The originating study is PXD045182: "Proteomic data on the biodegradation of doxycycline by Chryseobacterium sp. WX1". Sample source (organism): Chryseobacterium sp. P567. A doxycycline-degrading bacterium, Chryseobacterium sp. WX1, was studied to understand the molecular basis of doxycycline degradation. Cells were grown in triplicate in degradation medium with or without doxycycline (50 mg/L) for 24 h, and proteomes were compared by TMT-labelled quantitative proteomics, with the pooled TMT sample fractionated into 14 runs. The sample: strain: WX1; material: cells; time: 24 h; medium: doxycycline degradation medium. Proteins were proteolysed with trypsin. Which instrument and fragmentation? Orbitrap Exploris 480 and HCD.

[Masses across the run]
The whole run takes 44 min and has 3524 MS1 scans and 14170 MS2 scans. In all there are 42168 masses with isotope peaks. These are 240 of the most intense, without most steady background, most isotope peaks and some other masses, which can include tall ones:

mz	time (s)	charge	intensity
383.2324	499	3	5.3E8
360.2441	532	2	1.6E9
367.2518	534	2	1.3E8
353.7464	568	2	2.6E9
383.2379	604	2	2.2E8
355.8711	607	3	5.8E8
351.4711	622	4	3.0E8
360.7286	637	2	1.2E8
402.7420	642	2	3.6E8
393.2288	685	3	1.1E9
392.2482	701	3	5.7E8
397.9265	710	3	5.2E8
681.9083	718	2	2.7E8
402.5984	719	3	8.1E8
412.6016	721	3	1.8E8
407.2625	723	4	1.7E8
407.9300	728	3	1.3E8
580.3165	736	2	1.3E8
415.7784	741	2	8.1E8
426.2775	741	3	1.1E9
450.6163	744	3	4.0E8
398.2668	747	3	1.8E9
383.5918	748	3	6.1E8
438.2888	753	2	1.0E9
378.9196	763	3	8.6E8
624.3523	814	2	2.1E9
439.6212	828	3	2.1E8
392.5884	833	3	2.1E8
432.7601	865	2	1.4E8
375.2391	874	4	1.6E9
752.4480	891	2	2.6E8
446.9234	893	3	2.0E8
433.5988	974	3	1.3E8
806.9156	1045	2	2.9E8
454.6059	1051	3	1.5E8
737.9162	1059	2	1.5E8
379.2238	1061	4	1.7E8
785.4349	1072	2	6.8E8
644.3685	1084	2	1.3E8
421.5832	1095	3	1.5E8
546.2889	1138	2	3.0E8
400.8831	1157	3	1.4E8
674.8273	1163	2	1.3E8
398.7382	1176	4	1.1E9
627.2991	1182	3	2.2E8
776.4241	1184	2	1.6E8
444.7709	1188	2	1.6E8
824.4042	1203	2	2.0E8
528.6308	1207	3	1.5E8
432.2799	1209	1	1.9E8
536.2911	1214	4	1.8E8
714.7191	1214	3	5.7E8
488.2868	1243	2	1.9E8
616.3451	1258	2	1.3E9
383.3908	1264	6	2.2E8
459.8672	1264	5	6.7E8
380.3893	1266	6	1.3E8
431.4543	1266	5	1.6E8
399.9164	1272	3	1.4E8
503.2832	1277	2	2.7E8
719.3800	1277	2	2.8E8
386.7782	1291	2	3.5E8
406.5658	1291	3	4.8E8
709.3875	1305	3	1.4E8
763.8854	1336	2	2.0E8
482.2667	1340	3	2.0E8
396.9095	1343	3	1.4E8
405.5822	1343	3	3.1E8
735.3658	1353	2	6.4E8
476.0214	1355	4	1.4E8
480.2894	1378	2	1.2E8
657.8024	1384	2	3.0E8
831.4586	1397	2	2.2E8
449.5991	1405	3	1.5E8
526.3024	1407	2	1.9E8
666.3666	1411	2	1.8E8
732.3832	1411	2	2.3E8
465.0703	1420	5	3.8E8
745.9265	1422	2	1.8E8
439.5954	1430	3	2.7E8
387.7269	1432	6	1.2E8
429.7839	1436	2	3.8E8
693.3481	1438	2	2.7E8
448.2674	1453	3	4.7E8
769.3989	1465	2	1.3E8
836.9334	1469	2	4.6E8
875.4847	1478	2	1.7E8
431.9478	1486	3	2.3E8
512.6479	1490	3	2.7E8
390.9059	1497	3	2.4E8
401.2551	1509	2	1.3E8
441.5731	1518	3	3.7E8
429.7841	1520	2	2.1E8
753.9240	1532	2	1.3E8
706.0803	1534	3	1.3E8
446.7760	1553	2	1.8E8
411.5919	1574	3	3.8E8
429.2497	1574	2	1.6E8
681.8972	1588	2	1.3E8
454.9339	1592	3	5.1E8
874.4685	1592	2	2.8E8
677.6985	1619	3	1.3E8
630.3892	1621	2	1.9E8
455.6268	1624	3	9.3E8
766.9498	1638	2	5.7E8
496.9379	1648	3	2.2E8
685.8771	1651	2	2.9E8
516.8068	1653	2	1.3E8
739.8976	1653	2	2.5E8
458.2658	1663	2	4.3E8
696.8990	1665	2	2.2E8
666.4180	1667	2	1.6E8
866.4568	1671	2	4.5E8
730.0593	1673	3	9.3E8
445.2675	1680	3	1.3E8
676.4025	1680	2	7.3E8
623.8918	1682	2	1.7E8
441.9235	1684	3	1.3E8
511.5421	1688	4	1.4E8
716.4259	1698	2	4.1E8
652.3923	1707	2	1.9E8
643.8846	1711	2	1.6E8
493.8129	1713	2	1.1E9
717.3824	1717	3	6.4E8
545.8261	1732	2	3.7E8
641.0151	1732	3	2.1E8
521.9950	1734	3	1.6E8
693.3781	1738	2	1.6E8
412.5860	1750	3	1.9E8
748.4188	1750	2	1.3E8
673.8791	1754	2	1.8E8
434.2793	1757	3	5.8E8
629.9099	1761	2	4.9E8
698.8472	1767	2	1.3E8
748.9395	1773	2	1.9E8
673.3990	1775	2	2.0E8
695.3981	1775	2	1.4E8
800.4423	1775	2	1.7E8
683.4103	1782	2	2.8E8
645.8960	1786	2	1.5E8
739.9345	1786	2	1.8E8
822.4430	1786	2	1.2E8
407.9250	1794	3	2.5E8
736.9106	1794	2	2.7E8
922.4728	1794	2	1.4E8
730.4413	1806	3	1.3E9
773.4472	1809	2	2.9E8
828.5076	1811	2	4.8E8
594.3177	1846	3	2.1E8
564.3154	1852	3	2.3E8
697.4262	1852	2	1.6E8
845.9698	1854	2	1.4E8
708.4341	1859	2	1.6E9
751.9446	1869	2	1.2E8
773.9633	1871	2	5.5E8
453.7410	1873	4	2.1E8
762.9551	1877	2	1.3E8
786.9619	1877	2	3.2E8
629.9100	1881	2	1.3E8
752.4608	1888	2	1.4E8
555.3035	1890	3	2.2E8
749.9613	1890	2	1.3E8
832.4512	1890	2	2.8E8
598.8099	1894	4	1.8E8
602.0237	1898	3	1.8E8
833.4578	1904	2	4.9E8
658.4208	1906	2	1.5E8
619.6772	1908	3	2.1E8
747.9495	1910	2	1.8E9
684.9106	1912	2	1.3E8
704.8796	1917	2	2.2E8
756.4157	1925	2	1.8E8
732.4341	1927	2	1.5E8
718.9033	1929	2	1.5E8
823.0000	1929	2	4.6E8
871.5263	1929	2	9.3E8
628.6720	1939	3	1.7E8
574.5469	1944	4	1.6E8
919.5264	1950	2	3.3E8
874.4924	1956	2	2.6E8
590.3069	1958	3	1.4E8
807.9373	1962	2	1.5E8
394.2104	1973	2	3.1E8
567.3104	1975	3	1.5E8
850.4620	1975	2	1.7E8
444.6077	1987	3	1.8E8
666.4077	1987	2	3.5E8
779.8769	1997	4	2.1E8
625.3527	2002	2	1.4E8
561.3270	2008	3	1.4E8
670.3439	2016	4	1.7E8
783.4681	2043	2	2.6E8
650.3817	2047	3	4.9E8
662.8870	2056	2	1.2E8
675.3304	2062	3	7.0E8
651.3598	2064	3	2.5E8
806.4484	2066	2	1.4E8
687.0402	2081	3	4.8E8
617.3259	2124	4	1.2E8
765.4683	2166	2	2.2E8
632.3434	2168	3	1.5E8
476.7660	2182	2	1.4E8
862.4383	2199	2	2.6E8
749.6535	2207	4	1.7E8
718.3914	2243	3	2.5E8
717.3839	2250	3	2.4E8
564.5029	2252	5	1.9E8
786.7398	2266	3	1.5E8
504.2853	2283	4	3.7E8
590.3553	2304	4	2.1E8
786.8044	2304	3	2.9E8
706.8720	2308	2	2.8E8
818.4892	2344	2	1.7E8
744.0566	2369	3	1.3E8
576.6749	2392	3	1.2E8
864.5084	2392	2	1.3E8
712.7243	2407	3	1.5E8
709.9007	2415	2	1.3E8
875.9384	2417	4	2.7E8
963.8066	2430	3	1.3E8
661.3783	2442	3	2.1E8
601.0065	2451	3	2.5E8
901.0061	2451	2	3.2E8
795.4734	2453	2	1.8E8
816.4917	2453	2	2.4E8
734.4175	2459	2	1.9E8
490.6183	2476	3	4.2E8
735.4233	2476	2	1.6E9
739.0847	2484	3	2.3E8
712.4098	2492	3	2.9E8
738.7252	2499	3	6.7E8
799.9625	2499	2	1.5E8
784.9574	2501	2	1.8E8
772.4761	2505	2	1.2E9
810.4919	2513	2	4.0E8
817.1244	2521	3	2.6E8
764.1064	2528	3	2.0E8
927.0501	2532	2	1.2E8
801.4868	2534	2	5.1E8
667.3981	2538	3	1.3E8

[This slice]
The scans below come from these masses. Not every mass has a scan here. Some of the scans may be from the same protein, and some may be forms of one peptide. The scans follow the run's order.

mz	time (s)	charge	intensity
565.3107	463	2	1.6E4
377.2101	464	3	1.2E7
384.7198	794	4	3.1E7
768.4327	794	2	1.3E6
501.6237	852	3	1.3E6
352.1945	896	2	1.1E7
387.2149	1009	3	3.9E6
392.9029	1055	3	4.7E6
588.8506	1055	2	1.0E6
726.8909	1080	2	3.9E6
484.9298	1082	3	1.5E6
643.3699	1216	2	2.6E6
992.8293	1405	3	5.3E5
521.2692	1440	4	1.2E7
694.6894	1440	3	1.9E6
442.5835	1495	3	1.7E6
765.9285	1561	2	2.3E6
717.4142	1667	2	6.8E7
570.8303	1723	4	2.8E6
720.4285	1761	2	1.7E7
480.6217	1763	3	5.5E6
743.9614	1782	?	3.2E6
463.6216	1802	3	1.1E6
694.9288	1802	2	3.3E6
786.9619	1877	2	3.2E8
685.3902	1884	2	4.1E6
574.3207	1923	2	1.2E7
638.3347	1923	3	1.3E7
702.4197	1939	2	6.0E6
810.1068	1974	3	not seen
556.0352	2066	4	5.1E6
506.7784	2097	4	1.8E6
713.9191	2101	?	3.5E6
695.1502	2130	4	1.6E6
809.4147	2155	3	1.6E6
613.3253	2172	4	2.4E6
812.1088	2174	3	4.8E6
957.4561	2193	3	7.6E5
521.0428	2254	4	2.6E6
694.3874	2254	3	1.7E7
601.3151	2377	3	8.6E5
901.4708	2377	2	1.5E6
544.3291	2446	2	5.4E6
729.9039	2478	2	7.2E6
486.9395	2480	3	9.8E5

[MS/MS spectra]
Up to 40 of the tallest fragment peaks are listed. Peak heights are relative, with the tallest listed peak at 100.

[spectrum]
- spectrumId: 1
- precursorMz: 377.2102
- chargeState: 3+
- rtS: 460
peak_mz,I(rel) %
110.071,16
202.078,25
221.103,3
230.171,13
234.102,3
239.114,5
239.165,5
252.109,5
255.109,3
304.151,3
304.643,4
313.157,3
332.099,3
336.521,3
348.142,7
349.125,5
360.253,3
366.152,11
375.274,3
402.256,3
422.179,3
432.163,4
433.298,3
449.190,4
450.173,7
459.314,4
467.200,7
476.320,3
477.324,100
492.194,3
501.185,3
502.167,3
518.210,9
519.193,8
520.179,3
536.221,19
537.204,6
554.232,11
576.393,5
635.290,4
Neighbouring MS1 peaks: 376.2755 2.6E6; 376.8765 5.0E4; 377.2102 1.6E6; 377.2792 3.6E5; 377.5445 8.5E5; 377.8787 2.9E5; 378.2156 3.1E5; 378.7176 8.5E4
Best match: NNHTSVTK[TMT6plex]
Posterior probability: 95%
Fragment assignments: 477.324 (y2), 239.165 (y2 2+), 576.393 (y3), 366.152 (b3), 467.200 (b4), 234.102 (b4 2+), 554.232 (b5), 459.314 (y2-H2O), 348.142 (b3-H2O), 349.125 (b3-NH3), 449.190 (b4-H2O), 450.173 (b4-NH3), 536.221 (b5-H2O), 537.204 (b5-NH3), 635.290 (b6-H2O), 221.103 (HT-H2O internal), 239.114 (HT internal), 252.109 (NH internal), 110.071 (H immonium), 230.171 (cleaved tag)

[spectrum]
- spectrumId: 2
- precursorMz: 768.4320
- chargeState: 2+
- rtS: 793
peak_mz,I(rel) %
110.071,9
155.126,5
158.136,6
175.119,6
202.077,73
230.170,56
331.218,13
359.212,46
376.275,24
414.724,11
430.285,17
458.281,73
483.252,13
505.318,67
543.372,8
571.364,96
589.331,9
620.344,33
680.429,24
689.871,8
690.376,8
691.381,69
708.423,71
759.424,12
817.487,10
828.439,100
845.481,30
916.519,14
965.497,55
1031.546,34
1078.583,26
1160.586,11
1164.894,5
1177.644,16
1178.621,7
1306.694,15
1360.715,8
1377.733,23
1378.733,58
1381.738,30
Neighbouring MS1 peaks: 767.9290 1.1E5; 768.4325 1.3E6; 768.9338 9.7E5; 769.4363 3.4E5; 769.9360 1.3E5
Best match: [TMT6plex]-EVLHHADEK[TMT6plex]
Posterior probability: 99%
Fragment assignments: 376.275 (y1), 505.318 (y2), 620.344 (y3), 691.381 (y4), 828.439 (y5), 414.724 (y5 2+), 965.497 (y6), 483.252 (y6 2+), 1078.583 (y7), 1177.644 (y8), 589.331 (y8 2+), 359.212 (b1), 458.281 (b2), 571.364 (b3), 708.423 (b4), 845.481 (b5), 916.519 (b6), 1031.546 (b7), 1160.586 (b8), 331.218 (a1), 430.285 (a2), 543.372 (a3), 680.429 (a4), 817.487 (a5), 759.424 (precursor-H2O 2+), 110.071 (H immonium), 230.170 (cleaved tag)

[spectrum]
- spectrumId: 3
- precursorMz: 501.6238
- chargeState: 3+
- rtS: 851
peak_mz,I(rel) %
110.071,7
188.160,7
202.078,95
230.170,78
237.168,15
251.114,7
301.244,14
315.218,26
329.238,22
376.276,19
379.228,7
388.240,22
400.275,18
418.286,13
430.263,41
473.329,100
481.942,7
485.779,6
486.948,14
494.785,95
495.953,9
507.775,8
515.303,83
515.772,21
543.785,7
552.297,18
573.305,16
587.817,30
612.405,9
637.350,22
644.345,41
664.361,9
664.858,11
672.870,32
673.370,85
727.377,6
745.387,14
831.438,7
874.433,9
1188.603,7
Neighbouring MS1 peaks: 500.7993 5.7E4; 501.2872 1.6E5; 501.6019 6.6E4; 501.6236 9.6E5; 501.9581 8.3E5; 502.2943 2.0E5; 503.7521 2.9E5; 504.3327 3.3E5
Best match: [TMT6plex]-VAN[Deamidated]ETERPK[TMT6plex]
Posterior probability: 99%
Fragment assignments: 376.276 (y1), 473.329 (y2), 237.168 (y2 2+), 315.218 (y3 2+), 430.263 (y5 2+), 494.785 (y6 2+), 552.297 (y7 2+), 587.817 (y8 2+), 329.238 (b1), 400.275 (b2), 515.303 (b3), 644.345 (b4), 745.387 (b5), 874.433 (b6), 515.772 (b7 2+), 612.405 (y3-NH3), 485.779 (y6-H2O 2+), 543.785 (y7-NH3 2+), 727.377 (b5-H2O), 301.244 (a1), 495.953 (precursor-NH3 3+), 230.170 (cleaved tag)

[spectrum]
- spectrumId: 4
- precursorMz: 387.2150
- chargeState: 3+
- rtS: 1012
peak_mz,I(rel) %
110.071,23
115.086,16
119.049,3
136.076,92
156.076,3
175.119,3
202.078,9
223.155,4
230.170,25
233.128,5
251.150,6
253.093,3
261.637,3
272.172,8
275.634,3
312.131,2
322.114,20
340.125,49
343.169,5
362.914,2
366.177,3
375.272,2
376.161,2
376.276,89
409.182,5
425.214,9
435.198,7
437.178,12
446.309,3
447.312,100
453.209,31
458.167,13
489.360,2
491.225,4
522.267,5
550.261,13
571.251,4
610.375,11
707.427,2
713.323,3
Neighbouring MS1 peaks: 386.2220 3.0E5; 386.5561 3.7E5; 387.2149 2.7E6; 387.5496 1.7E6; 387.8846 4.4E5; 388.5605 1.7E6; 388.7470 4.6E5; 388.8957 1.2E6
Best match: SDHLPYAK[TMT6plex]
Posterior probability: 99%
Fragment assignments: 376.276 (y1), 447.312 (y2), 610.375 (y3), 707.427 (y4), 340.125 (b3), 453.209 (b4), 550.261 (b5), 275.634 (b5 2+), 713.323 (b6), 322.114 (b3-H2O), 435.198 (b4-H2O), 312.131 (a3), 425.214 (a4), 522.267 (a5), 223.155 (HL-CO internal), 251.150 (HL internal), 253.093 (DH internal), 366.177 (DHL internal), 110.071 (H immonium), 136.076 (Y immonium), 230.170 (cleaved tag)

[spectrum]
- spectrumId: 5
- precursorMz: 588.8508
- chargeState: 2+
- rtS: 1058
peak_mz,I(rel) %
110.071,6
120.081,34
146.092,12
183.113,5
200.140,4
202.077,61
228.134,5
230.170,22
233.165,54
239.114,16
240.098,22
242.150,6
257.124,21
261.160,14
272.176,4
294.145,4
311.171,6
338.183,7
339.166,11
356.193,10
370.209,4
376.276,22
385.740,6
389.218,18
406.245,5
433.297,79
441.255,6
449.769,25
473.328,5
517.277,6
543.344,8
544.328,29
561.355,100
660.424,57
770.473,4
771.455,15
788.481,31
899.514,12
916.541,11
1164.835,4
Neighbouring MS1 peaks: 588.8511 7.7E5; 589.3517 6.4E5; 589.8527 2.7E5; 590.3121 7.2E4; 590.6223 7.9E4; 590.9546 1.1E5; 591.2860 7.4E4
Best match: FIQQVQGK[TMT6plex]
Posterior probability: 99%
Fragment assignments: 376.276 (y1), 433.297 (y2), 561.355 (y3), 660.424 (y4), 788.481 (y5), 916.541 (y6), 261.160 (b2), 389.218 (b3), 517.277 (b4), 543.344 (y3-H2O), 544.328 (y3-NH3), 771.455 (y5-NH3), 899.514 (y6-NH3), 233.165 (a2), 200.140 (QV-CO internal), 228.134 (QV internal), 242.150 (IQ internal), 257.124 (QQ internal), 356.193 (QQV internal), 370.209 (IQQ internal), 120.081 (F immonium), 230.170 (cleaved tag)

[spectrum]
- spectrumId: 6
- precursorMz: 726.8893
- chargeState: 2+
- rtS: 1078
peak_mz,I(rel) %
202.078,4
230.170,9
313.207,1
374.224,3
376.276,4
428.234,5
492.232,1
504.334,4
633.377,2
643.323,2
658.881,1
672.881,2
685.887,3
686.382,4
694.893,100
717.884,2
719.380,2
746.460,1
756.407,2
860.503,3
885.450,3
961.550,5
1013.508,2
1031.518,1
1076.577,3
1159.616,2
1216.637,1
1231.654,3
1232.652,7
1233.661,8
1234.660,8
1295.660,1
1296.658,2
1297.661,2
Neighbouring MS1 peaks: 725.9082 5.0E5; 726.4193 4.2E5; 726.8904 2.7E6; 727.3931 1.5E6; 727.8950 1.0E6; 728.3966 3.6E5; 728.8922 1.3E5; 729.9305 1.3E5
Best match: [TMT6plex]-M[Oxidation]DTNLEQK[TMT6plex]
Posterior probability: 90%
Fragment assignments: 376.276 (y1), 504.334 (y2), 633.377 (y3), 746.460 (y4), 860.503 (y5), 961.550 (y6), 1076.577 (y7), 492.232 (b2), 428.234 (b2-CH4SO), 643.323 (b4-CH4SO), 756.407 (b5-CH4SO), 885.450 (b6-CH4SO), 1013.508 (b7-CH4SO), 694.893 (precursor-CH4SO 2+), 717.884 (precursor-H2O 2+), 230.170 (cleaved tag)

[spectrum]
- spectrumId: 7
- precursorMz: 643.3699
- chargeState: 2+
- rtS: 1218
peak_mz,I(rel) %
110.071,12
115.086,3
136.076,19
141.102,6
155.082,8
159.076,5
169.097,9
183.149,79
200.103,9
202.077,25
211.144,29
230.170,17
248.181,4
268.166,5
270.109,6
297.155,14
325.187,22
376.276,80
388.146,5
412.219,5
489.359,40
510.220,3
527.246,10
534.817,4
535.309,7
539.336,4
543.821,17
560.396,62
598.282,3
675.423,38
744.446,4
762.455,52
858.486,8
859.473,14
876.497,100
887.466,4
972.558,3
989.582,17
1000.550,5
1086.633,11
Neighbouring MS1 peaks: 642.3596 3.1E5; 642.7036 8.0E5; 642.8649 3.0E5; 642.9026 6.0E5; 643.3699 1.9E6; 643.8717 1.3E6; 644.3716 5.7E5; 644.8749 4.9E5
Best match: GAAPINSDAIK[TMT6plex]
Posterior probability: 99%
Fragment assignments: 376.276 (y1), 489.359 (y2), 560.396 (y3), 675.423 (y4), 762.455 (y5), 876.497 (y6), 989.582 (y7), 1086.633 (y8), 543.821 (y8 2+), 200.103 (b3), 297.155 (b4), 744.446 (y5-H2O), 858.486 (y6-H2O), 859.473 (y6-NH3), 972.558 (y7-NH3), 534.817 (y8-H2O 2+), 535.309 (y8-NH3 2+), 141.102 (AP-CO internal), 169.097 (AP internal), 183.149 (PI-CO internal), 211.144 (PI internal), 325.187 (PIN internal), 388.146 (NSDA internal), 412.219 (PINS internal), 527.246 (PINSD internal), 598.282 (PINSDA internal), 230.170 (cleaved tag)

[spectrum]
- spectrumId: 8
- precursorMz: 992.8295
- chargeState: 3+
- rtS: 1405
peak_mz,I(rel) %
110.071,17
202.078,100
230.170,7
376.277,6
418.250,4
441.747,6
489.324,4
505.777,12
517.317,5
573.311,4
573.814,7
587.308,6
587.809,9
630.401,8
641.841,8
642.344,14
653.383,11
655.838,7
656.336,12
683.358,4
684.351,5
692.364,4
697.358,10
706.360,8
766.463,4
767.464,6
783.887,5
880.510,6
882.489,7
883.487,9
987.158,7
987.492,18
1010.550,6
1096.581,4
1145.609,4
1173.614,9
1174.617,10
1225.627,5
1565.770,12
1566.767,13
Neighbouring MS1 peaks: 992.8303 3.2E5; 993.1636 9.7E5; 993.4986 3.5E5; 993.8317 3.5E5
Best match: [TMT6plex]-TSVLHDQYHTPQDESENINYK[TMT6plex]
Posterior probability: 99%
Fragment assignments: 376.277 (y1), 653.383 (y3), 766.463 (y4), 880.510 (y5), 1096.581 (y7), 1225.627 (y8), 1565.770 (y11), 418.250 (b2), 517.317 (b3), 630.401 (b4), 767.464 (b5), 882.489 (b6), 441.747 (b6 2+), 1010.550 (b7), 505.777 (b7 2+), 1173.614 (b8), 587.308 (b8 2+), 655.838 (b9 2+), 706.360 (b10 2+), 697.358 (b10-H2O 2+), 489.324 (a3), 1145.609 (a8), 987.158 (precursor-NH3 3+), 110.071 (H immonium), 230.170 (cleaved tag), 987.492 (precursor-NH3 3+ M+1), 1174.617 (b8 M+1), 1566.767 (y11 M+1)

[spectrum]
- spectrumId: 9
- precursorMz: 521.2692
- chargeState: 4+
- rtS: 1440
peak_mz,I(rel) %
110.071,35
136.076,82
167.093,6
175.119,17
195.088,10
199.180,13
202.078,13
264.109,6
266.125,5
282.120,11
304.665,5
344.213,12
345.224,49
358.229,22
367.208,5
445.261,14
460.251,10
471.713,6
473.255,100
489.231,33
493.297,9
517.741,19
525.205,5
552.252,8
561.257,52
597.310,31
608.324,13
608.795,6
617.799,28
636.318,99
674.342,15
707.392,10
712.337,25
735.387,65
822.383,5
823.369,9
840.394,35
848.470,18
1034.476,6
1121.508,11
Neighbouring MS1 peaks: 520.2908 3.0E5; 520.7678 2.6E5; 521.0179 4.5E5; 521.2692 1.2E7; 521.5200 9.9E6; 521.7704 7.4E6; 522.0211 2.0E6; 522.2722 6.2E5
Best match: [TMT6plex]-NEYVLLSGHQDHDGIR
Posterior probability: 99%
Fragment assignments: 175.119 (y1), 345.224 (y3), 460.251 (y4), 597.310 (y5), 712.337 (y6), 840.394 (y7), 489.231 (y8 2+), 1034.476 (y9), 517.741 (y9 2+), 1121.508 (y10), 561.257 (y10 2+), 617.799 (y11 2+), 674.342 (y12 2+), 344.213 (b1), 473.255 (b2), 636.318 (b3), 735.387 (b4), 848.470 (b5), 822.383 (y7-H2O), 823.369 (y7-NH3), 552.252 (y10-H2O 2+), 608.795 (y11-H2O 2+), 445.261 (a2), 608.324 (a3), 707.392 (a4), 167.093 (GH-CO internal), 195.088 (GH internal), 264.109 (SGH-H2O internal), 266.125 (HQ internal), 282.120 (SGH internal), 110.071 (H immonium), 136.076 (Y immonium)

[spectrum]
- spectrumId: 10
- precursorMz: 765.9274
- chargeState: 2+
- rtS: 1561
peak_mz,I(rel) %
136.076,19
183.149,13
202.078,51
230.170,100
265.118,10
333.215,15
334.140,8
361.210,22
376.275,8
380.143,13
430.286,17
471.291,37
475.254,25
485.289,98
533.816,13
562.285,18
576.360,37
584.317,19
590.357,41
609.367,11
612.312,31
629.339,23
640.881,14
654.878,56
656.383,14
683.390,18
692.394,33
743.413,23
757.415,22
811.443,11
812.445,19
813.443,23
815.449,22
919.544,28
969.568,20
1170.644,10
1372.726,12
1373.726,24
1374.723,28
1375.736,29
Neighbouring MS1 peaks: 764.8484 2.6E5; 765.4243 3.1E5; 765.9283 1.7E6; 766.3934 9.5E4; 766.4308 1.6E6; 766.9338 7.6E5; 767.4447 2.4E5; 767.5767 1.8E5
Best match: [TMT6plex]-MNHK[TMT6plex]PIEGF
Posterior probability: 99%
Fragment assignments: 562.285 (y5), 919.544 (y6), 1170.644 (y8), 361.210 (b1), 475.254 (b2), 612.312 (b3), 969.568 (b4), 485.289 (b4 2+), 533.816 (b5 2+), 590.357 (b6 2+), 654.878 (b7 2+), 683.390 (b8 2+), 334.140 (y3-H2O), 333.215 (a1), 584.317 (a3), 757.415 (precursor-NH3 2+), 609.367 (NHK[TMT6plex] internal), 230.170 (cleaved tag)

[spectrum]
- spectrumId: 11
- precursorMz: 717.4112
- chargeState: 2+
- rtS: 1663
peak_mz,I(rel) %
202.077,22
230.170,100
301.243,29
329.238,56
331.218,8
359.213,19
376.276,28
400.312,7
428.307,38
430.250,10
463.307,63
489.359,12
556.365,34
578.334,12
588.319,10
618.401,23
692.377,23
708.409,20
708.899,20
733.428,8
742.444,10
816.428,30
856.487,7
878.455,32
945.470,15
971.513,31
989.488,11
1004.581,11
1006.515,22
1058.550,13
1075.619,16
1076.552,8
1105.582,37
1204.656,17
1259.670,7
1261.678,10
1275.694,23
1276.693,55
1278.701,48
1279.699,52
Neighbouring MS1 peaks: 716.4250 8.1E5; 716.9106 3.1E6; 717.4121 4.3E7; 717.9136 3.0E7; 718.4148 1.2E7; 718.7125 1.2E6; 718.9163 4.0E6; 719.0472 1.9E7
Best match: [TMT6plex]-EAGTLDELK[TMT6plex]
Posterior probability: 90%
Fragment assignments: 376.276 (y1), 489.359 (y2), 618.401 (y3), 733.428 (y4), 1004.581 (y7), 1075.619 (y8), 359.213 (b1), 430.250 (b2), 588.319 (b4), 816.428 (b6), 945.470 (b7), 1058.550 (b8), 331.218 (a1), 708.409 (precursor-H2O 2+), 708.899 (precursor-NH3 2+), 230.170 (cleaved tag)

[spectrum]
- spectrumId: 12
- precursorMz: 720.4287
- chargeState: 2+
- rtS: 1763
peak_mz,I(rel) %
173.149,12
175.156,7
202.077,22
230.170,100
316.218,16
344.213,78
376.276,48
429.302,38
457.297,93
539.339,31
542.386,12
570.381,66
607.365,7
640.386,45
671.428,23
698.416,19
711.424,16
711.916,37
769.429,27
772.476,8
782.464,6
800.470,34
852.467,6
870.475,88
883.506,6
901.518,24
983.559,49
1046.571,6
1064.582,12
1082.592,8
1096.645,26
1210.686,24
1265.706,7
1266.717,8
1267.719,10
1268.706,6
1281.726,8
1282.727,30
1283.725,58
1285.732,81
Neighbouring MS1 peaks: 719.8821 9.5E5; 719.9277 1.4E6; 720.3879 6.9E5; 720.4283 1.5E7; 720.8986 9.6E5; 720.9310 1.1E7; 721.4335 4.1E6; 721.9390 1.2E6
Best match: [TMT6plex]-NLITETYK[TMT6plex]
Posterior probability: 99%
Fragment assignments: 376.276 (y1), 539.339 (y2), 640.386 (y3), 769.429 (y4), 870.475 (y5), 983.559 (y6), 1096.645 (y7), 344.213 (b1), 457.297 (b2), 570.381 (b3), 671.428 (b4), 800.470 (b5), 901.518 (b6), 1064.582 (b7), 852.467 (y5-H2O), 782.464 (b5-H2O), 883.506 (b6-H2O), 1046.571 (b7-H2O), 316.218 (a1), 429.302 (a2), 542.386 (a3), 772.476 (a5), 711.424 (precursor-H2O 2+), 711.916 (precursor-NH3 2+), 230.170 (cleaved tag)

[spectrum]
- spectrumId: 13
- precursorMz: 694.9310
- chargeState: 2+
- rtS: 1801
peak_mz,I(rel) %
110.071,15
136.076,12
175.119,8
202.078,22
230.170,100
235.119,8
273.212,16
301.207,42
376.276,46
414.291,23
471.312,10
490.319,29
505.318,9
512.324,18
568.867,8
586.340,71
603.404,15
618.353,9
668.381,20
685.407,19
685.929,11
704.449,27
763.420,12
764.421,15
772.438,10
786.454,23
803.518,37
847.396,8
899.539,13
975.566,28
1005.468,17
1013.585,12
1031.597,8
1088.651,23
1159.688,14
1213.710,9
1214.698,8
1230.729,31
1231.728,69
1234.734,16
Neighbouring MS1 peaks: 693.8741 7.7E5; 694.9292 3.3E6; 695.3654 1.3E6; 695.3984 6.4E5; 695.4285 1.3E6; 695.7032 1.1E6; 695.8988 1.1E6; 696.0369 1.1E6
Best match: [TMT6plex]-ALGN[Deamidated]VTINK[TMT6plex]
Posterior probability: 99%
Fragment assignments: 376.276 (y1), 490.319 (y2), 603.404 (y3), 704.449 (y4), 803.518 (y5), 975.566 (y7), 1088.651 (y8), 301.207 (b1), 414.291 (b2), 471.312 (b3), 586.340 (b4), 685.407 (b5), 786.454 (b6), 899.539 (b7), 1013.585 (b8), 668.381 (b5-NH3), 273.212 (a1), 685.929 (precursor-H2O 2+), 230.170 (cleaved tag)

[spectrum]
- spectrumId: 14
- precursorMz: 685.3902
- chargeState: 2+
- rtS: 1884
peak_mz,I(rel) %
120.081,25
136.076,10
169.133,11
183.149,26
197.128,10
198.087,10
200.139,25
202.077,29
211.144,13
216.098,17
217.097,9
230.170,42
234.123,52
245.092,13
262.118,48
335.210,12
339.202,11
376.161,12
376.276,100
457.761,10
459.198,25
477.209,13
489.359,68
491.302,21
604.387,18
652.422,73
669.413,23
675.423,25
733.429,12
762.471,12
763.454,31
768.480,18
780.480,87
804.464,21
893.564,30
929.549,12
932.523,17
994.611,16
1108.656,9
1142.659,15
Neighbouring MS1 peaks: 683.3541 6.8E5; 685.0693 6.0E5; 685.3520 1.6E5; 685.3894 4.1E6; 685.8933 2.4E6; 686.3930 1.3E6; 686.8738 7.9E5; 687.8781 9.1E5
Best match: NFNTIQYLK[TMT6plex]
Posterior probability: 99%
Fragment assignments: 376.276 (y1), 489.359 (y2), 652.422 (y3), 780.480 (y4), 893.564 (y5), 994.611 (y6), 1108.656 (y7), 262.118 (b2), 376.161 (b3), 477.209 (b4), 762.471 (y4-H2O), 763.454 (y4-NH3), 245.092 (b2-NH3), 459.198 (b4-H2O), 234.123 (a2), 198.087 (NT-H2O internal), 216.098 (NT internal), 120.081 (F immonium), 136.076 (Y immonium), 230.170 (cleaved tag)

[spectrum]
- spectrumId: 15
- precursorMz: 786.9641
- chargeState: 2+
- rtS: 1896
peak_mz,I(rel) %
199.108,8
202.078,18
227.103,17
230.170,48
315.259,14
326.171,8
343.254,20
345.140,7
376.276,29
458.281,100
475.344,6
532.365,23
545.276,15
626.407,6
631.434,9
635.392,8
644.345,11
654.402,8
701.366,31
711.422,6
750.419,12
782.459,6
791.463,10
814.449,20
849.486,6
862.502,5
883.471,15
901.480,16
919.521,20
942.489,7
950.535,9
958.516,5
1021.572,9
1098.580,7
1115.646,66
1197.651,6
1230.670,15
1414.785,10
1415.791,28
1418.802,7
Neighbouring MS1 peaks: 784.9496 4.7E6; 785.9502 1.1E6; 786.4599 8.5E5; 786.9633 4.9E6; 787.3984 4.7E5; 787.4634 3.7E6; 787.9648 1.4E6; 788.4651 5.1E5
Best match: [TMT6plex]-IDPVGAC[Carbamidomethyl]VGVK[TMT6plex]
Posterior probability: 99%
Fragment assignments: 376.276 (y1), 475.344 (y2), 532.365 (y3), 631.434 (y4), 791.463 (y5), 862.502 (y6), 919.521 (y7), 1115.646 (y9), 1230.670 (y10), 343.254 (b1), 458.281 (b2), 654.402 (b4), 711.422 (b5), 782.459 (b6), 942.489 (b7), 1098.580 (b9), 1197.651 (b10), 315.259 (a1), 626.407 (a4), 230.170 (cleaved tag)

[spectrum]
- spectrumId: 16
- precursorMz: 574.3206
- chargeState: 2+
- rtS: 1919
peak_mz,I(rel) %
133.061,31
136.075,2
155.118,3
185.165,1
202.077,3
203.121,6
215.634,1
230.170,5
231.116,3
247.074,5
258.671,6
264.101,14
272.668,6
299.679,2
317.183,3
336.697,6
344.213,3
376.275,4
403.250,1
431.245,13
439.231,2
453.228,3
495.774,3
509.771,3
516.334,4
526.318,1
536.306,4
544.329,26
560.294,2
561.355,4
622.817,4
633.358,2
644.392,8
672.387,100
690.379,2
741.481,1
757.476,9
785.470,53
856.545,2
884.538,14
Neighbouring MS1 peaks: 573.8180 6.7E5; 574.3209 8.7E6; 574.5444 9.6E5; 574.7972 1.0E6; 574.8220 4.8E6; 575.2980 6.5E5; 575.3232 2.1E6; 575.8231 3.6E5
Best match: [TMT6plex]-NSLQIVMN
Posterior probability: 99%
Fragment assignments: 133.061 (y1), 264.101 (y2), 344.213 (b1), 431.245 (b2), 544.329 (b3), 672.387 (b4), 785.470 (b5), 884.538 (b6), 247.074 (y2-NH3), 526.318 (b3-H2O), 403.250 (a2), 516.334 (a3), 644.392 (a4), 757.476 (a5), 856.545 (a6), 203.121 (VM-CO internal), 231.116 (VM internal), 230.170 (cleaved tag)

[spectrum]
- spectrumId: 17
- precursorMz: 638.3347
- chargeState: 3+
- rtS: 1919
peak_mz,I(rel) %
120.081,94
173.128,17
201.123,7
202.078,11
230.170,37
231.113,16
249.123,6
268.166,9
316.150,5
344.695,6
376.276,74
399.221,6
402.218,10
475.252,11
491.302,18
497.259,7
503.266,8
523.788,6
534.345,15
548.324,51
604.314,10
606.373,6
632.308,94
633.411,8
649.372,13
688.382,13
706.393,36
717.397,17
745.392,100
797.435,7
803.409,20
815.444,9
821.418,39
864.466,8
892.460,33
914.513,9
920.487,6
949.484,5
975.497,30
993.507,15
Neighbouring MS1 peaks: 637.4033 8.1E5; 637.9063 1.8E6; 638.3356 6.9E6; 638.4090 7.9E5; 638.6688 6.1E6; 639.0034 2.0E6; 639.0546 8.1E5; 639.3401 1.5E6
Best match: [TMT6plex]-GDTELFTVDGTGDK[TMT6plex]
Posterior probability: 99%
Fragment assignments: 376.276 (y1), 491.302 (y2), 548.324 (y3), 649.372 (y4), 706.393 (y5), 821.418 (y6), 920.487 (y7), 402.218 (b2), 503.266 (b3), 632.308 (b4), 745.392 (b5), 892.460 (b6), 993.507 (b7), 688.382 (y5-H2O), 344.695 (y5-H2O 2+), 803.409 (y6-H2O), 975.497 (b7-H2O), 604.314 (a4), 717.397 (a5), 864.466 (a6), 173.128 (TV-CO internal), 201.123 (TV internal), 231.113 (FT-H2O internal), 249.123 (FT internal), 316.150 (TVD internal), 120.081 (F immonium), 230.170 (cleaved tag)

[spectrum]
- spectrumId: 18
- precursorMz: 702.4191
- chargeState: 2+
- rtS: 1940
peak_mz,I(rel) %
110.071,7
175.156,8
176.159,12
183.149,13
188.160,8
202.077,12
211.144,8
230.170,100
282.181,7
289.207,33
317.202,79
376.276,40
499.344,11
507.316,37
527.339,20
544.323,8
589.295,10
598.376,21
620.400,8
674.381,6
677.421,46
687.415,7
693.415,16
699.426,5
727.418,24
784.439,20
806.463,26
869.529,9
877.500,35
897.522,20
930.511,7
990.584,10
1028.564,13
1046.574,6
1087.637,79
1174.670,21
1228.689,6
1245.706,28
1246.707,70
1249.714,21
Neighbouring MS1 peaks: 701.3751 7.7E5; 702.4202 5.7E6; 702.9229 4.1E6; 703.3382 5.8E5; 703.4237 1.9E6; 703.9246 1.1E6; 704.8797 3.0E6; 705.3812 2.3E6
Best match: [TMT6plex]-SPLAEGIMK[TMT6plex]
Posterior probability: 99%
Fragment assignments: 376.276 (y1), 507.316 (y2), 620.400 (y3), 677.421 (y4), 806.463 (y5), 877.500 (y6), 990.584 (y7), 1087.637 (y8), 544.323 (y8 2+), 317.202 (b1), 527.339 (b3), 598.376 (b4), 727.418 (b5), 784.439 (b6), 897.522 (b7), 1028.564 (b8), 289.207 (a1), 499.344 (a3), 699.426 (a5), 869.529 (a7), 693.415 (precursor-H2O 2+), 183.149 (PL-CO internal), 211.144 (PL internal), 282.181 (PLA internal), 230.170 (cleaved tag)

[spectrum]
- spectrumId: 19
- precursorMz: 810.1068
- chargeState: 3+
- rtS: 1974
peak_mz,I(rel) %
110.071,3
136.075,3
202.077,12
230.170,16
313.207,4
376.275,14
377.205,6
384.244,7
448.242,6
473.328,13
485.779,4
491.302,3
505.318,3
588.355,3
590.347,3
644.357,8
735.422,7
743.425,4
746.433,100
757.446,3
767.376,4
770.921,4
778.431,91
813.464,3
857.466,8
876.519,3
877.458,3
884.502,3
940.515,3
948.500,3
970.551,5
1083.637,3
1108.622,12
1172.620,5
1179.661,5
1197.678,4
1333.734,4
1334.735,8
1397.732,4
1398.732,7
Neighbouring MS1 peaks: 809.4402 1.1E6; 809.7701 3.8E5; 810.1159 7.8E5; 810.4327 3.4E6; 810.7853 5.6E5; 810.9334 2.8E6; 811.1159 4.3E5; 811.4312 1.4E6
Best match: [TMT6plex]-QSAQVNLLNPSVAGSMEPK[TMT6plex]
Posterior probability: 55%
Other candidates: [TMT6plex]-QSAQVNLLNPSVAGAM[Oxidation]EPK[TMT6plex], 15%; [TMT6plex]-QSAQVNILNPSVAGAM[Oxidation]EPK[TMT6plex], 15%
Fragment assignments for the leading candidate: 376.275 (y1), 473.328 (y2), 877.458 (y6), 948.500 (y7), 644.357 (b4), 743.425 (b5), 857.466 (b6), 970.551 (b7), 1083.637 (b8), 1197.678 (b9), 1179.661 (b9-H2O), 230.170 (cleaved tag)

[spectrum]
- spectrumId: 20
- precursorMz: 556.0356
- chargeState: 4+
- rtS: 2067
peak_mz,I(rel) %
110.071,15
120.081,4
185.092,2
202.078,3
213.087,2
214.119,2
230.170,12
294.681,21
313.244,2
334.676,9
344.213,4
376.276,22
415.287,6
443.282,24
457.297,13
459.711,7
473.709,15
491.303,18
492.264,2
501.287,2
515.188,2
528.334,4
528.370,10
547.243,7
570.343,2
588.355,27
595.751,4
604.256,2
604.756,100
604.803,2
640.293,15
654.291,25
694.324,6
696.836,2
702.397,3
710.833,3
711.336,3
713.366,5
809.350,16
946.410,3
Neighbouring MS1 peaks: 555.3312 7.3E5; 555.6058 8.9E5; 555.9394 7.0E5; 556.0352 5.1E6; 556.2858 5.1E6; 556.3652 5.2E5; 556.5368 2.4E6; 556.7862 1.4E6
Best match: [TMT6plex]-FDSDDHFDVIVNPDK[TMT6plex]
Posterior probability: 99%
Fragment assignments: 376.276 (y1), 491.303 (y2), 588.355 (y3), 294.681 (y3 2+), 702.397 (y4), 492.264 (b2), 694.324 (b4), 809.350 (b5), 946.410 (b6), 473.709 (b6 2+), 547.243 (b7 2+), 604.756 (b8 2+), 654.291 (b9 2+), 710.833 (b10 2+), 570.343 (y3-H2O), 595.751 (b8-H2O 2+), 185.092 (PD-CO internal), 213.087 (PD internal), 214.119 (VN internal), 515.188 (DDHF internal), 110.071 (H immonium), 120.081 (F immonium), 230.170 (cleaved tag), 711.336 (b10 2+ M+1)

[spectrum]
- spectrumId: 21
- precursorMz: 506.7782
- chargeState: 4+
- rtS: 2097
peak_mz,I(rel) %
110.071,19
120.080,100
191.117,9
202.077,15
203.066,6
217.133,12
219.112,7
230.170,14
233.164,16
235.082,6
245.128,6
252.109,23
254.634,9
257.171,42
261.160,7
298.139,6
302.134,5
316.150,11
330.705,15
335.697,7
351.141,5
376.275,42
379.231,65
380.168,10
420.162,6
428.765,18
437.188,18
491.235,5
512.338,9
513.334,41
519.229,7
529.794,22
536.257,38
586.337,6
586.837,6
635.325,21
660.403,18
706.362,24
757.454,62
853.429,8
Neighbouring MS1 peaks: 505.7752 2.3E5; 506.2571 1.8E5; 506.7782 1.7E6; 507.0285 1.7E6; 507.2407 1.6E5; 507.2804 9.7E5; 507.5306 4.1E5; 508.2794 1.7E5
Best match: NHQGVVAFISDVPFHK[TMT6plex]
Posterior probability: 99%
Fragment assignments: 376.275 (y1), 513.334 (y2), 257.171 (y2 2+), 660.403 (y3), 330.705 (y3 2+), 757.454 (y4), 379.231 (y4 2+), 428.765 (y5 2+), 529.794 (y7 2+), 586.337 (y8 2+), 252.109 (b2), 380.168 (b3), 437.188 (b4), 536.257 (b5), 635.325 (b6), 706.362 (b7), 853.429 (b8), 235.082 (b2-NH3), 420.162 (b4-NH3), 519.229 (b5-NH3), 191.117 (AF-CO internal), 203.066 (SD internal), 217.133 (PF-CO internal), 219.112 (AF internal), 233.164 (FI-CO internal), 245.128 (PF internal), 261.160 (FI internal), 298.139 (ISD-H2O internal), 302.134 (SDV internal), 316.150 (ISD internal), 110.071 (H immonium), 120.080 (F immonium), 230.170 (cleaved tag), 586.837 (y8 2+ M+1)

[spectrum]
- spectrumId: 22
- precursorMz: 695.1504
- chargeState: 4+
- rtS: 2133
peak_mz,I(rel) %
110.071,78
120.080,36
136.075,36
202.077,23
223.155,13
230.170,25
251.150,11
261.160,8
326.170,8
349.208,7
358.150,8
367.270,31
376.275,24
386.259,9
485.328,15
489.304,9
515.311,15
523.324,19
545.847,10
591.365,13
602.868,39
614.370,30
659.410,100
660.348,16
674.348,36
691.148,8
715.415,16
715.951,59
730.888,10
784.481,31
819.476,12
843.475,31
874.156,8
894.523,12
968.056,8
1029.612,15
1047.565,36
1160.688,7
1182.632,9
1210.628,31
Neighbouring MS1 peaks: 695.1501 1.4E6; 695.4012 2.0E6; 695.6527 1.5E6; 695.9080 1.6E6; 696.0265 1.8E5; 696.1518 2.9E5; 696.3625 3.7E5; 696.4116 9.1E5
Best match: [TMT6plex]-GVVETQFGYHIINIEDK[TMT6plex]K[TMT6plex]
Posterior probability: 99%
Fragment assignments: 376.275 (y1), 367.270 (y2 2+), 489.304 (y4 2+), 545.847 (y5 2+), 602.868 (y6 2+), 659.410 (y7 2+), 715.951 (y8 2+), 784.481 (y9 2+), 523.324 (y9 3+), 894.523 (y11 2+), 968.056 (y12 2+), 386.259 (b2), 485.328 (b3), 614.370 (b4), 715.415 (b5), 843.475 (b6), 1047.565 (b8), 1210.628 (b9), 674.348 (b10 2+), 730.888 (b11 2+), 1182.632 (a9), 223.155 (HI-CO internal), 251.150 (HI internal), 358.150 (GYH internal), 110.071 (H immonium), 120.080 (F immonium), 136.075 (Y immonium), 230.170 (cleaved tag)

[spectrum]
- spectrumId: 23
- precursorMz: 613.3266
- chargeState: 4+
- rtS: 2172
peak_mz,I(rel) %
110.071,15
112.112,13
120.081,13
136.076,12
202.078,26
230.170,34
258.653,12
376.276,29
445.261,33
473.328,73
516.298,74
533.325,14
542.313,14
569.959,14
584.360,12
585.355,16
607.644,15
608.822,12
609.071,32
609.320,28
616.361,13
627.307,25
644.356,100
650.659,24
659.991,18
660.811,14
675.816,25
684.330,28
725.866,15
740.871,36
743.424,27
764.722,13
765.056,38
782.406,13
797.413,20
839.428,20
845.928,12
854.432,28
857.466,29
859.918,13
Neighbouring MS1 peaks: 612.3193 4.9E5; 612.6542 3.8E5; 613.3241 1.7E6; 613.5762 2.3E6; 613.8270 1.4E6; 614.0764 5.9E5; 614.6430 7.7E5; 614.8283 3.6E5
Best match: [TMT6plex]-QSAQVNLLNPSVAGAMEPK[TMT6plex] with a potassium ion in place of a proton (+37.956 Da) (unlocalised)
Posterior probability: 45%
Other candidates: [TMT6plex]-QSAQVNILNPSVAGAMEPK[TMT6plex] with a potassium ion in place of a proton (+37.956 Da); the site is not settled, 45%
Fragment assignments for the leading candidate: 376.276 (y1), 473.328 (y2), 627.307 (y10 2+), 684.330 (y11 2+), 740.871 (y12 2+), 797.413 (y13 2+), 854.432 (y14 2+), 445.261 (b2), 516.298 (b3), 644.356 (b4), 743.424 (b5), 857.466 (b6), 675.816 (y11-NH3 2+), 845.928 (y14-NH3 2+), 616.361 (a4), 608.822 (precursor-H2O 4+), 609.071 (precursor-NH3 4+), 230.170 (cleaved tag), 609.320 (precursor-NH3 4+ M+1)

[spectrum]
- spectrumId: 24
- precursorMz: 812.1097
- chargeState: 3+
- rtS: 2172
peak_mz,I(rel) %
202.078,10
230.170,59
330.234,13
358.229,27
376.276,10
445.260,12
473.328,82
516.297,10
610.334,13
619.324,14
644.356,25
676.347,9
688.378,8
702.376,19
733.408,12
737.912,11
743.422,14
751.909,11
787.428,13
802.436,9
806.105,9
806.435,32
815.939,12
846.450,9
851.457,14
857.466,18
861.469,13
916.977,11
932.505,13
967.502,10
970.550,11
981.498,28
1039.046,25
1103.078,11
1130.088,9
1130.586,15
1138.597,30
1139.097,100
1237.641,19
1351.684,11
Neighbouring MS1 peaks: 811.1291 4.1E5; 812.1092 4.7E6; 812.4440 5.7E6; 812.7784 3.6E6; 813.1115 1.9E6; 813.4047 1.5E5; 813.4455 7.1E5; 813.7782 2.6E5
Best match: no peptide assigned

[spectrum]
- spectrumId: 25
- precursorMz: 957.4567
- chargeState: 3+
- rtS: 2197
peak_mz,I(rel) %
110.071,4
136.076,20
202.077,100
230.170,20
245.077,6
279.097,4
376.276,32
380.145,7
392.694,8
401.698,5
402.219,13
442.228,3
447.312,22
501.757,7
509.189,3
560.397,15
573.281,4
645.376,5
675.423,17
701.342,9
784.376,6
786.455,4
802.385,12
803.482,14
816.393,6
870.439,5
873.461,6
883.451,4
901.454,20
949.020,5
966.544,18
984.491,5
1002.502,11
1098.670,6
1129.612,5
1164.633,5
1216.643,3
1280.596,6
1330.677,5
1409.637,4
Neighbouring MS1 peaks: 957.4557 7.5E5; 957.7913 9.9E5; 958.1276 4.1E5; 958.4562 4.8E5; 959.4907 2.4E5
Best match: [TMT6plex]-GN[Deamidated]GNQTVTYDEMNSYYQN[Deamidated]LAK[TMT6plex]
Posterior probability: 95%
Fragment assignments: 376.276 (y1), 447.312 (y2), 560.397 (y3), 675.423 (y4), 803.482 (y5), 966.544 (y6), 1129.612 (y7), 1216.643 (y8), 1330.677 (y9), 402.219 (b2), 573.281 (b4), 701.342 (b5), 802.385 (b6), 901.454 (b7), 1002.502 (b8), 1280.596 (b10), 1409.637 (b11), 786.455 (y5-NH3), 784.376 (b6-H2O), 883.451 (b7-H2O), 984.491 (b8-H2O), 873.461 (a7), 245.077 (DE internal), 279.097 (YD internal), 380.145 (TYD internal), 509.189 (TYDE internal), 136.076 (Y immonium), 230.170 (cleaved tag)

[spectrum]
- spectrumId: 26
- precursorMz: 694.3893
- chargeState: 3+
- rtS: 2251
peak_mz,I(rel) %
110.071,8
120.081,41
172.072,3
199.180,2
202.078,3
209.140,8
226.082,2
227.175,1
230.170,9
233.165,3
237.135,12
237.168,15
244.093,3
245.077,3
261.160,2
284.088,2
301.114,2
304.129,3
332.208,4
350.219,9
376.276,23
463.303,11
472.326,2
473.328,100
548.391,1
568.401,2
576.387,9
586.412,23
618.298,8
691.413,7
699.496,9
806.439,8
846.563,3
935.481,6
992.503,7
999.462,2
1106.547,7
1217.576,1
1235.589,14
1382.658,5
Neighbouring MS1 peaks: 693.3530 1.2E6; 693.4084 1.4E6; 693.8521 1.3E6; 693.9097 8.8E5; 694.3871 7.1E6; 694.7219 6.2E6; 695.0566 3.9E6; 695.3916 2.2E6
Best match: HVILLDDEGNEFILPK[TMT6plex]
Posterior probability: 99%
Fragment assignments: 376.276 (y1), 473.328 (y2), 237.168 (y2 2+), 586.412 (y3), 699.496 (y4), 846.563 (y5), 237.135 (b2), 350.219 (b3), 463.303 (b4), 576.387 (b5), 691.413 (b6), 806.439 (b7), 935.481 (b8), 992.503 (b9), 1106.547 (b10), 1235.589 (b11), 618.298 (b11 2+), 1382.658 (b12), 568.401 (y3-H2O), 332.208 (b3-H2O), 1217.576 (b11-H2O), 209.140 (a2), 548.391 (a5), 172.072 (GN internal), 199.180 (IL-CO internal), 226.082 (NE-H2O internal), 227.175 (IL internal), 233.165 (FI-CO internal), 244.093 (NE internal), 245.077 (DE internal), 261.160 (FI internal), 301.114 (EGN internal), 110.071 (H immonium), 120.081 (F immonium), 230.170 (cleaved tag)

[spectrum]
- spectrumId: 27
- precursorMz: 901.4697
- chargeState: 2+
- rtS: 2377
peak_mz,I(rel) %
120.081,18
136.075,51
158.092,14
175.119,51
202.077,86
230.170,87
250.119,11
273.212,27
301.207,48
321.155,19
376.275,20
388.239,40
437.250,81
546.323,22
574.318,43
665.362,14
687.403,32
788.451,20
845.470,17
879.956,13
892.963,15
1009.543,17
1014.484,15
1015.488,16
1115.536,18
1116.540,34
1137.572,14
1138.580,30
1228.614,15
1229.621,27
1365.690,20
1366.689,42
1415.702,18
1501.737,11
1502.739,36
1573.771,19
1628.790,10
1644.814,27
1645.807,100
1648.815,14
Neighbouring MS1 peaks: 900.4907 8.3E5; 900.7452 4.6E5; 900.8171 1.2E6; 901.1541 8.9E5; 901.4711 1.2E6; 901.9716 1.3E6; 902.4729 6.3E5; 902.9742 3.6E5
Best match: [TMT6plex]-ASWLTGYEIDVYR
Posterior probability: 99%
Fragment assignments: 175.119 (y1), 437.250 (y3), 665.362 (y5), 1014.484 (y8), 1115.536 (y9), 1228.614 (y10), 1501.737 (y12), 301.207 (b1), 388.239 (b2), 574.318 (b3), 687.403 (b4), 788.451 (b5), 845.470 (b6), 1137.572 (b8), 1365.690 (b10), 158.092 (y1-NH3), 321.155 (y2-NH3), 273.212 (a1), 546.323 (a3), 892.963 (precursor-NH3 2+), 136.075 (Y immonium), 230.170 (cleaved tag), 1015.488 (y8 M+1)

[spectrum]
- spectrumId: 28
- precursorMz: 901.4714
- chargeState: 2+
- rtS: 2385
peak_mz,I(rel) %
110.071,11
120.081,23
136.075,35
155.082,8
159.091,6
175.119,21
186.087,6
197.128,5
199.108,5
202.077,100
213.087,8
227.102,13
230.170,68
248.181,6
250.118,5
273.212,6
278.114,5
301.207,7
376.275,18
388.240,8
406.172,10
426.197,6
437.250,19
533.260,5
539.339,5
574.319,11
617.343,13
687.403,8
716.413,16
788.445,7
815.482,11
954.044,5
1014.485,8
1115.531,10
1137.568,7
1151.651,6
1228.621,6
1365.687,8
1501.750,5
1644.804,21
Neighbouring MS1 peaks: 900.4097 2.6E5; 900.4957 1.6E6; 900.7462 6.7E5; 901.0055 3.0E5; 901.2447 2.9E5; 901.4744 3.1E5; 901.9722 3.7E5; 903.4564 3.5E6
Same precursor as scan 27 and at about the same time. The peaks in common include that scan's b5, b8, b10, y1, y3, y8, y9 and y10.
Best match: [TMT6plex]-ASWLTGYEIDVYR
Posterior probability: 99%
Fragment assignments: 175.119 (y1), 437.250 (y3), 1014.485 (y8), 1115.531 (y9), 1228.621 (y10), 301.207 (b1), 388.240 (b2), 574.319 (b3), 687.403 (b4), 788.445 (b5), 1137.568 (b8), 1365.687 (b10), 273.212 (a1), 136.075 (Y immonium), 159.091 (W immonium), 230.170 (cleaved tag)

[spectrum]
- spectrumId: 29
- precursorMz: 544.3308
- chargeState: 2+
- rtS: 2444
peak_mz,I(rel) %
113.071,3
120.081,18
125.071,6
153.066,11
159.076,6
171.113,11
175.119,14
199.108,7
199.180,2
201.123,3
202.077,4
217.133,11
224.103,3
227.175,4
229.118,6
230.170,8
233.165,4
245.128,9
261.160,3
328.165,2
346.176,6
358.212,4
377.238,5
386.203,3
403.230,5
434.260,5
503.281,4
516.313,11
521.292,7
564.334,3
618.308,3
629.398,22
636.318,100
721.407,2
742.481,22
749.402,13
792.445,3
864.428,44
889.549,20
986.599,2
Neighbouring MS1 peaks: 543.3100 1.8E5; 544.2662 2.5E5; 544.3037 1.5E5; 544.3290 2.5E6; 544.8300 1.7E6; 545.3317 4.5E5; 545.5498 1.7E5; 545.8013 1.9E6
Best match: TPFLLILDR
Posterior probability: 99%
Fragment assignments: 175.119 (y1), 403.230 (y3), 516.313 (y4), 629.398 (y5), 742.481 (y6), 889.549 (y7), 986.599 (y8), 199.108 (b2), 346.176 (b3), 386.203 (y3-NH3), 328.165 (b3-H2O), 171.113 (a2), 358.212 (PFL internal), 120.081 (F immonium)

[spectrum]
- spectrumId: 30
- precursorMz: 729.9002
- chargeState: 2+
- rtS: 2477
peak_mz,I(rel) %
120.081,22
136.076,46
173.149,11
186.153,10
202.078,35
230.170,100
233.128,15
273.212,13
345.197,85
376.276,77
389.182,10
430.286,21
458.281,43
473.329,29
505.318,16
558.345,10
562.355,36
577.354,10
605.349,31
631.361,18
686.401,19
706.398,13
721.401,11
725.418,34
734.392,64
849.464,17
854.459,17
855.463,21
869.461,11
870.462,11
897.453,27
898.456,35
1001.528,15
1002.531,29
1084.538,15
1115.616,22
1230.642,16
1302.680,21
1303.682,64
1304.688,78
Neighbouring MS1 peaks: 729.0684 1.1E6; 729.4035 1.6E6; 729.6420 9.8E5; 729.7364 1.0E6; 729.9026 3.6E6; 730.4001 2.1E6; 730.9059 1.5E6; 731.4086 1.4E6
Best match: [TMT6plex]-DLFEYWK[TMT6plex]
Posterior probability: 90%
Fragment assignments: 376.276 (y1), 562.355 (y2), 725.418 (y3), 854.459 (y4), 1001.528 (y5), 345.197 (b1), 458.281 (b2), 605.349 (b3), 734.392 (b4), 897.453 (b5), 430.286 (a2), 577.354 (a3), 706.398 (a4), 869.461 (a5), 120.081 (F immonium), 136.076 (Y immonium), 230.170 (cleaved tag), 870.462 (a5 M+1)

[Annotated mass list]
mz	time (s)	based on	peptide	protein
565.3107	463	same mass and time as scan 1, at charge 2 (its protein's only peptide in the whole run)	NNHTSVTK[TMT6plex]	hflB (rests on one peptide)
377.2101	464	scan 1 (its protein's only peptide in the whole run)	NNHTSVTK[TMT6plex]	hflB (rests on one peptide)
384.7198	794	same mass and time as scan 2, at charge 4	[TMT6plex]-EVLHHADEK[TMT6plex]	rlmB
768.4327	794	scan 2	[TMT6plex]-EVLHHADEK[TMT6plex]	rlmB
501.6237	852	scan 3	[TMT6plex]-VAN[Deamidated]ETERPK[TMT6plex]	a variant or close relative of M20/M25/M40 family metallo-hydrolase (A0A411DQG1)
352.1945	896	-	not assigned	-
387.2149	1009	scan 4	SDHLPYAK[TMT6plex]	M20/M25/M40 family metallo-hydrolase (A0A411DQG1)
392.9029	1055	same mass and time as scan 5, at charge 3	FIQQVQGK[TMT6plex]	Periplasmic chaperone PpiD (A0A411DP82)
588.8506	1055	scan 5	FIQQVQGK[TMT6plex]	Periplasmic chaperone PpiD (A0A411DP82)
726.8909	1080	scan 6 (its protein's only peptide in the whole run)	[TMT6plex]-M[Oxidation]DTNLEQK[TMT6plex]	Aldehyde dehydrogenase (A0A411DIY8) (rests on one peptide)
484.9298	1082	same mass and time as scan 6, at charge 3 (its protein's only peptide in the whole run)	[TMT6plex]-M[Oxidation]DTNLEQK[TMT6plex]	Aldehyde dehydrogenase (A0A411DIY8) (rests on one peptide)
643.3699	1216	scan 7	GAAPINSDAIK[TMT6plex]	rlmB
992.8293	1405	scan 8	[TMT6plex]-TSVLHDQYHTPQDESENINYK[TMT6plex]	M20/M25/M40 family metallo-hydrolase (A0A411DQG1)
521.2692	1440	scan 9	[TMT6plex]-NEYVLLSGHQDHDGIR	M20/M25/M40 family metallo-hydrolase (A0A411DQG1)
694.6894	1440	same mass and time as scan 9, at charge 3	[TMT6plex]-NEYVLLSGHQDHDGIR	M20/M25/M40 family metallo-hydrolase (A0A411DQG1)
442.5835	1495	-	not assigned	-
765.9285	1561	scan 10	[TMT6plex]-MNHK[TMT6plex]PIEGF	3-hydroxy-3-methylglutaryl coenzyme A reductase (A0A411DKI6)
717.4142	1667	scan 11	[TMT6plex]-EAGTLDELK[TMT6plex]	M20/M25/M40 family metallo-hydrolase (A0A411DQG1)
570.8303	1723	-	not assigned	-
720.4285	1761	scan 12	[TMT6plex]-NLITETYK[TMT6plex]	M20/M25/M40 family metallo-hydrolase (A0A411DQG1)
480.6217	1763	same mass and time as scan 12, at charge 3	[TMT6plex]-NLITETYK[TMT6plex]	M20/M25/M40 family metallo-hydrolase (A0A411DQG1)
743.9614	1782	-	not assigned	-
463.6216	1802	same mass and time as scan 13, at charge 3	[TMT6plex]-ALGN[Deamidated]VTINK[TMT6plex]	nusA
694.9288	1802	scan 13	[TMT6plex]-ALGN[Deamidated]VTINK[TMT6plex]	nusA
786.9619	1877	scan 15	[TMT6plex]-IDPVGAC[Carbamidomethyl]VGVK[TMT6plex]	nusA
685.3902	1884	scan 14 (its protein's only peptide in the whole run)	NFNTIQYLK[TMT6plex]	Zinc carboxypeptidase (A0A411DSA7) (rests on one peptide)
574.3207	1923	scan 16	[TMT6plex]-NSLQIVMN	3-hydroxy-3-methylglutaryl coenzyme A reductase (A0A411DKI6)
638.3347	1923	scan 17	[TMT6plex]-GDTELFTVDGTGDK[TMT6plex]	Periplasmic chaperone PpiD (A0A411DP82)
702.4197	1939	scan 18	[TMT6plex]-SPLAEGIMK[TMT6plex]	protein-tyrosine-phosphatase (A0AAD0YSU8)
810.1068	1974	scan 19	[TMT6plex]-QSAQVNLLNPSVAGSMEPK[TMT6plex] (uncertain)	-
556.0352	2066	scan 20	[TMT6plex]-FDSDDHFDVIVNPDK[TMT6plex]	nusA
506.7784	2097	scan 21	NHQGVVAFISDVPFHK[TMT6plex]	rlmB
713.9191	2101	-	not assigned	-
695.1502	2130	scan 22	[TMT6plex]-GVVETQFGYHIINIEDK[TMT6plex]K[TMT6plex]	Periplasmic chaperone PpiD (A0A411DP82)
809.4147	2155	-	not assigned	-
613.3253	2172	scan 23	[TMT6plex]-QSAQVNLLNPSVAGAMEPK[TMT6plex] + a potassium ion in place of a proton (+37.956 Da) (site open) (I or L uncertain)	Periplasmic chaperone PpiD (A0A411DP82)
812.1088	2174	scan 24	not assigned	-
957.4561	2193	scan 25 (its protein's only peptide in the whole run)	[TMT6plex]-GN[Deamidated]GNQTVTYDEMNSYYQN[Deamidated]LAK[TMT6plex]	Zinc carboxypeptidase (A0A411DSA7) (rests on one peptide)
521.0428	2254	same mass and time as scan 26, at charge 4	HVILLDDEGNEFILPK[TMT6plex]	nusA
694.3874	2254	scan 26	HVILLDDEGNEFILPK[TMT6plex]	nusA
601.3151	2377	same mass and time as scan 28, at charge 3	[TMT6plex]-ASWLTGYEIDVYR	nusA
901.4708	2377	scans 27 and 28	[TMT6plex]-ASWLTGYEIDVYR	nusA
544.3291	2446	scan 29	TPFLLILDR	rlmB
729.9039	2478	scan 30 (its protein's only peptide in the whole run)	[TMT6plex]-DLFEYWK[TMT6plex]	DUF779 domain-containing protein (A0A411DJ48) (rests on one peptide)
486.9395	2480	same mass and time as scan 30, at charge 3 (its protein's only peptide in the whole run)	[TMT6plex]-DLFEYWK[TMT6plex]	DUF779 domain-containing protein (A0A411DJ48) (rests on one peptide)

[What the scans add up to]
- Scans 2, 7, 21 and 29: 4 peptides of 23S rRNA (Guanosine(2251)-2'-O)-methyltransferase RlmB (rlmB, A0A411DJB4, Chryseobacterium indologenes). These scans cover residues 65-80, 94-102, 130-140 and 205-213 of its 249 residues.
- Scans 3, 4, 8, 9, 11 and 12: 6 peptides of M20/M25/M40 family metallo-hydrolase (EU348_16010, A0A411DQG1, Chryseobacterium indologenes) or of its close relatives.
- Scans 5, 17, 22 and 23: 4 peptides of Periplasmic chaperone PpiD (EU348_13335, A0A411DP82, Chryseobacterium indologenes). These scans cover residues 433-450, 482-489, 541-554 and 614-632 of its 717 residues.
- Scans 10 and 16: 2 peptides of 3-hydroxy-3-methylglutaryl coenzyme A reductase (EU348_06450, A0A411DKI6, Chryseobacterium indologenes). These scans cover residues 1-9 and 220-227 of its 442 residues.
- Scans 13, 15, 20, 26, 27 and 28: 5 peptides of Transcription termination/antitermination protein NusA (nusA, A0A411DR73, Chryseobacterium indologenes). These scans cover residues 40-54, 152-167, 248-258, 290-298 and 331-343 of its 411 residues.
- Scans 14 and 25: 2 peptides of Zinc carboxypeptidase (EU348_19330, A0A411DSA7, Chryseobacterium indologenes). These scans cover residues 28-57 of its 574 residues.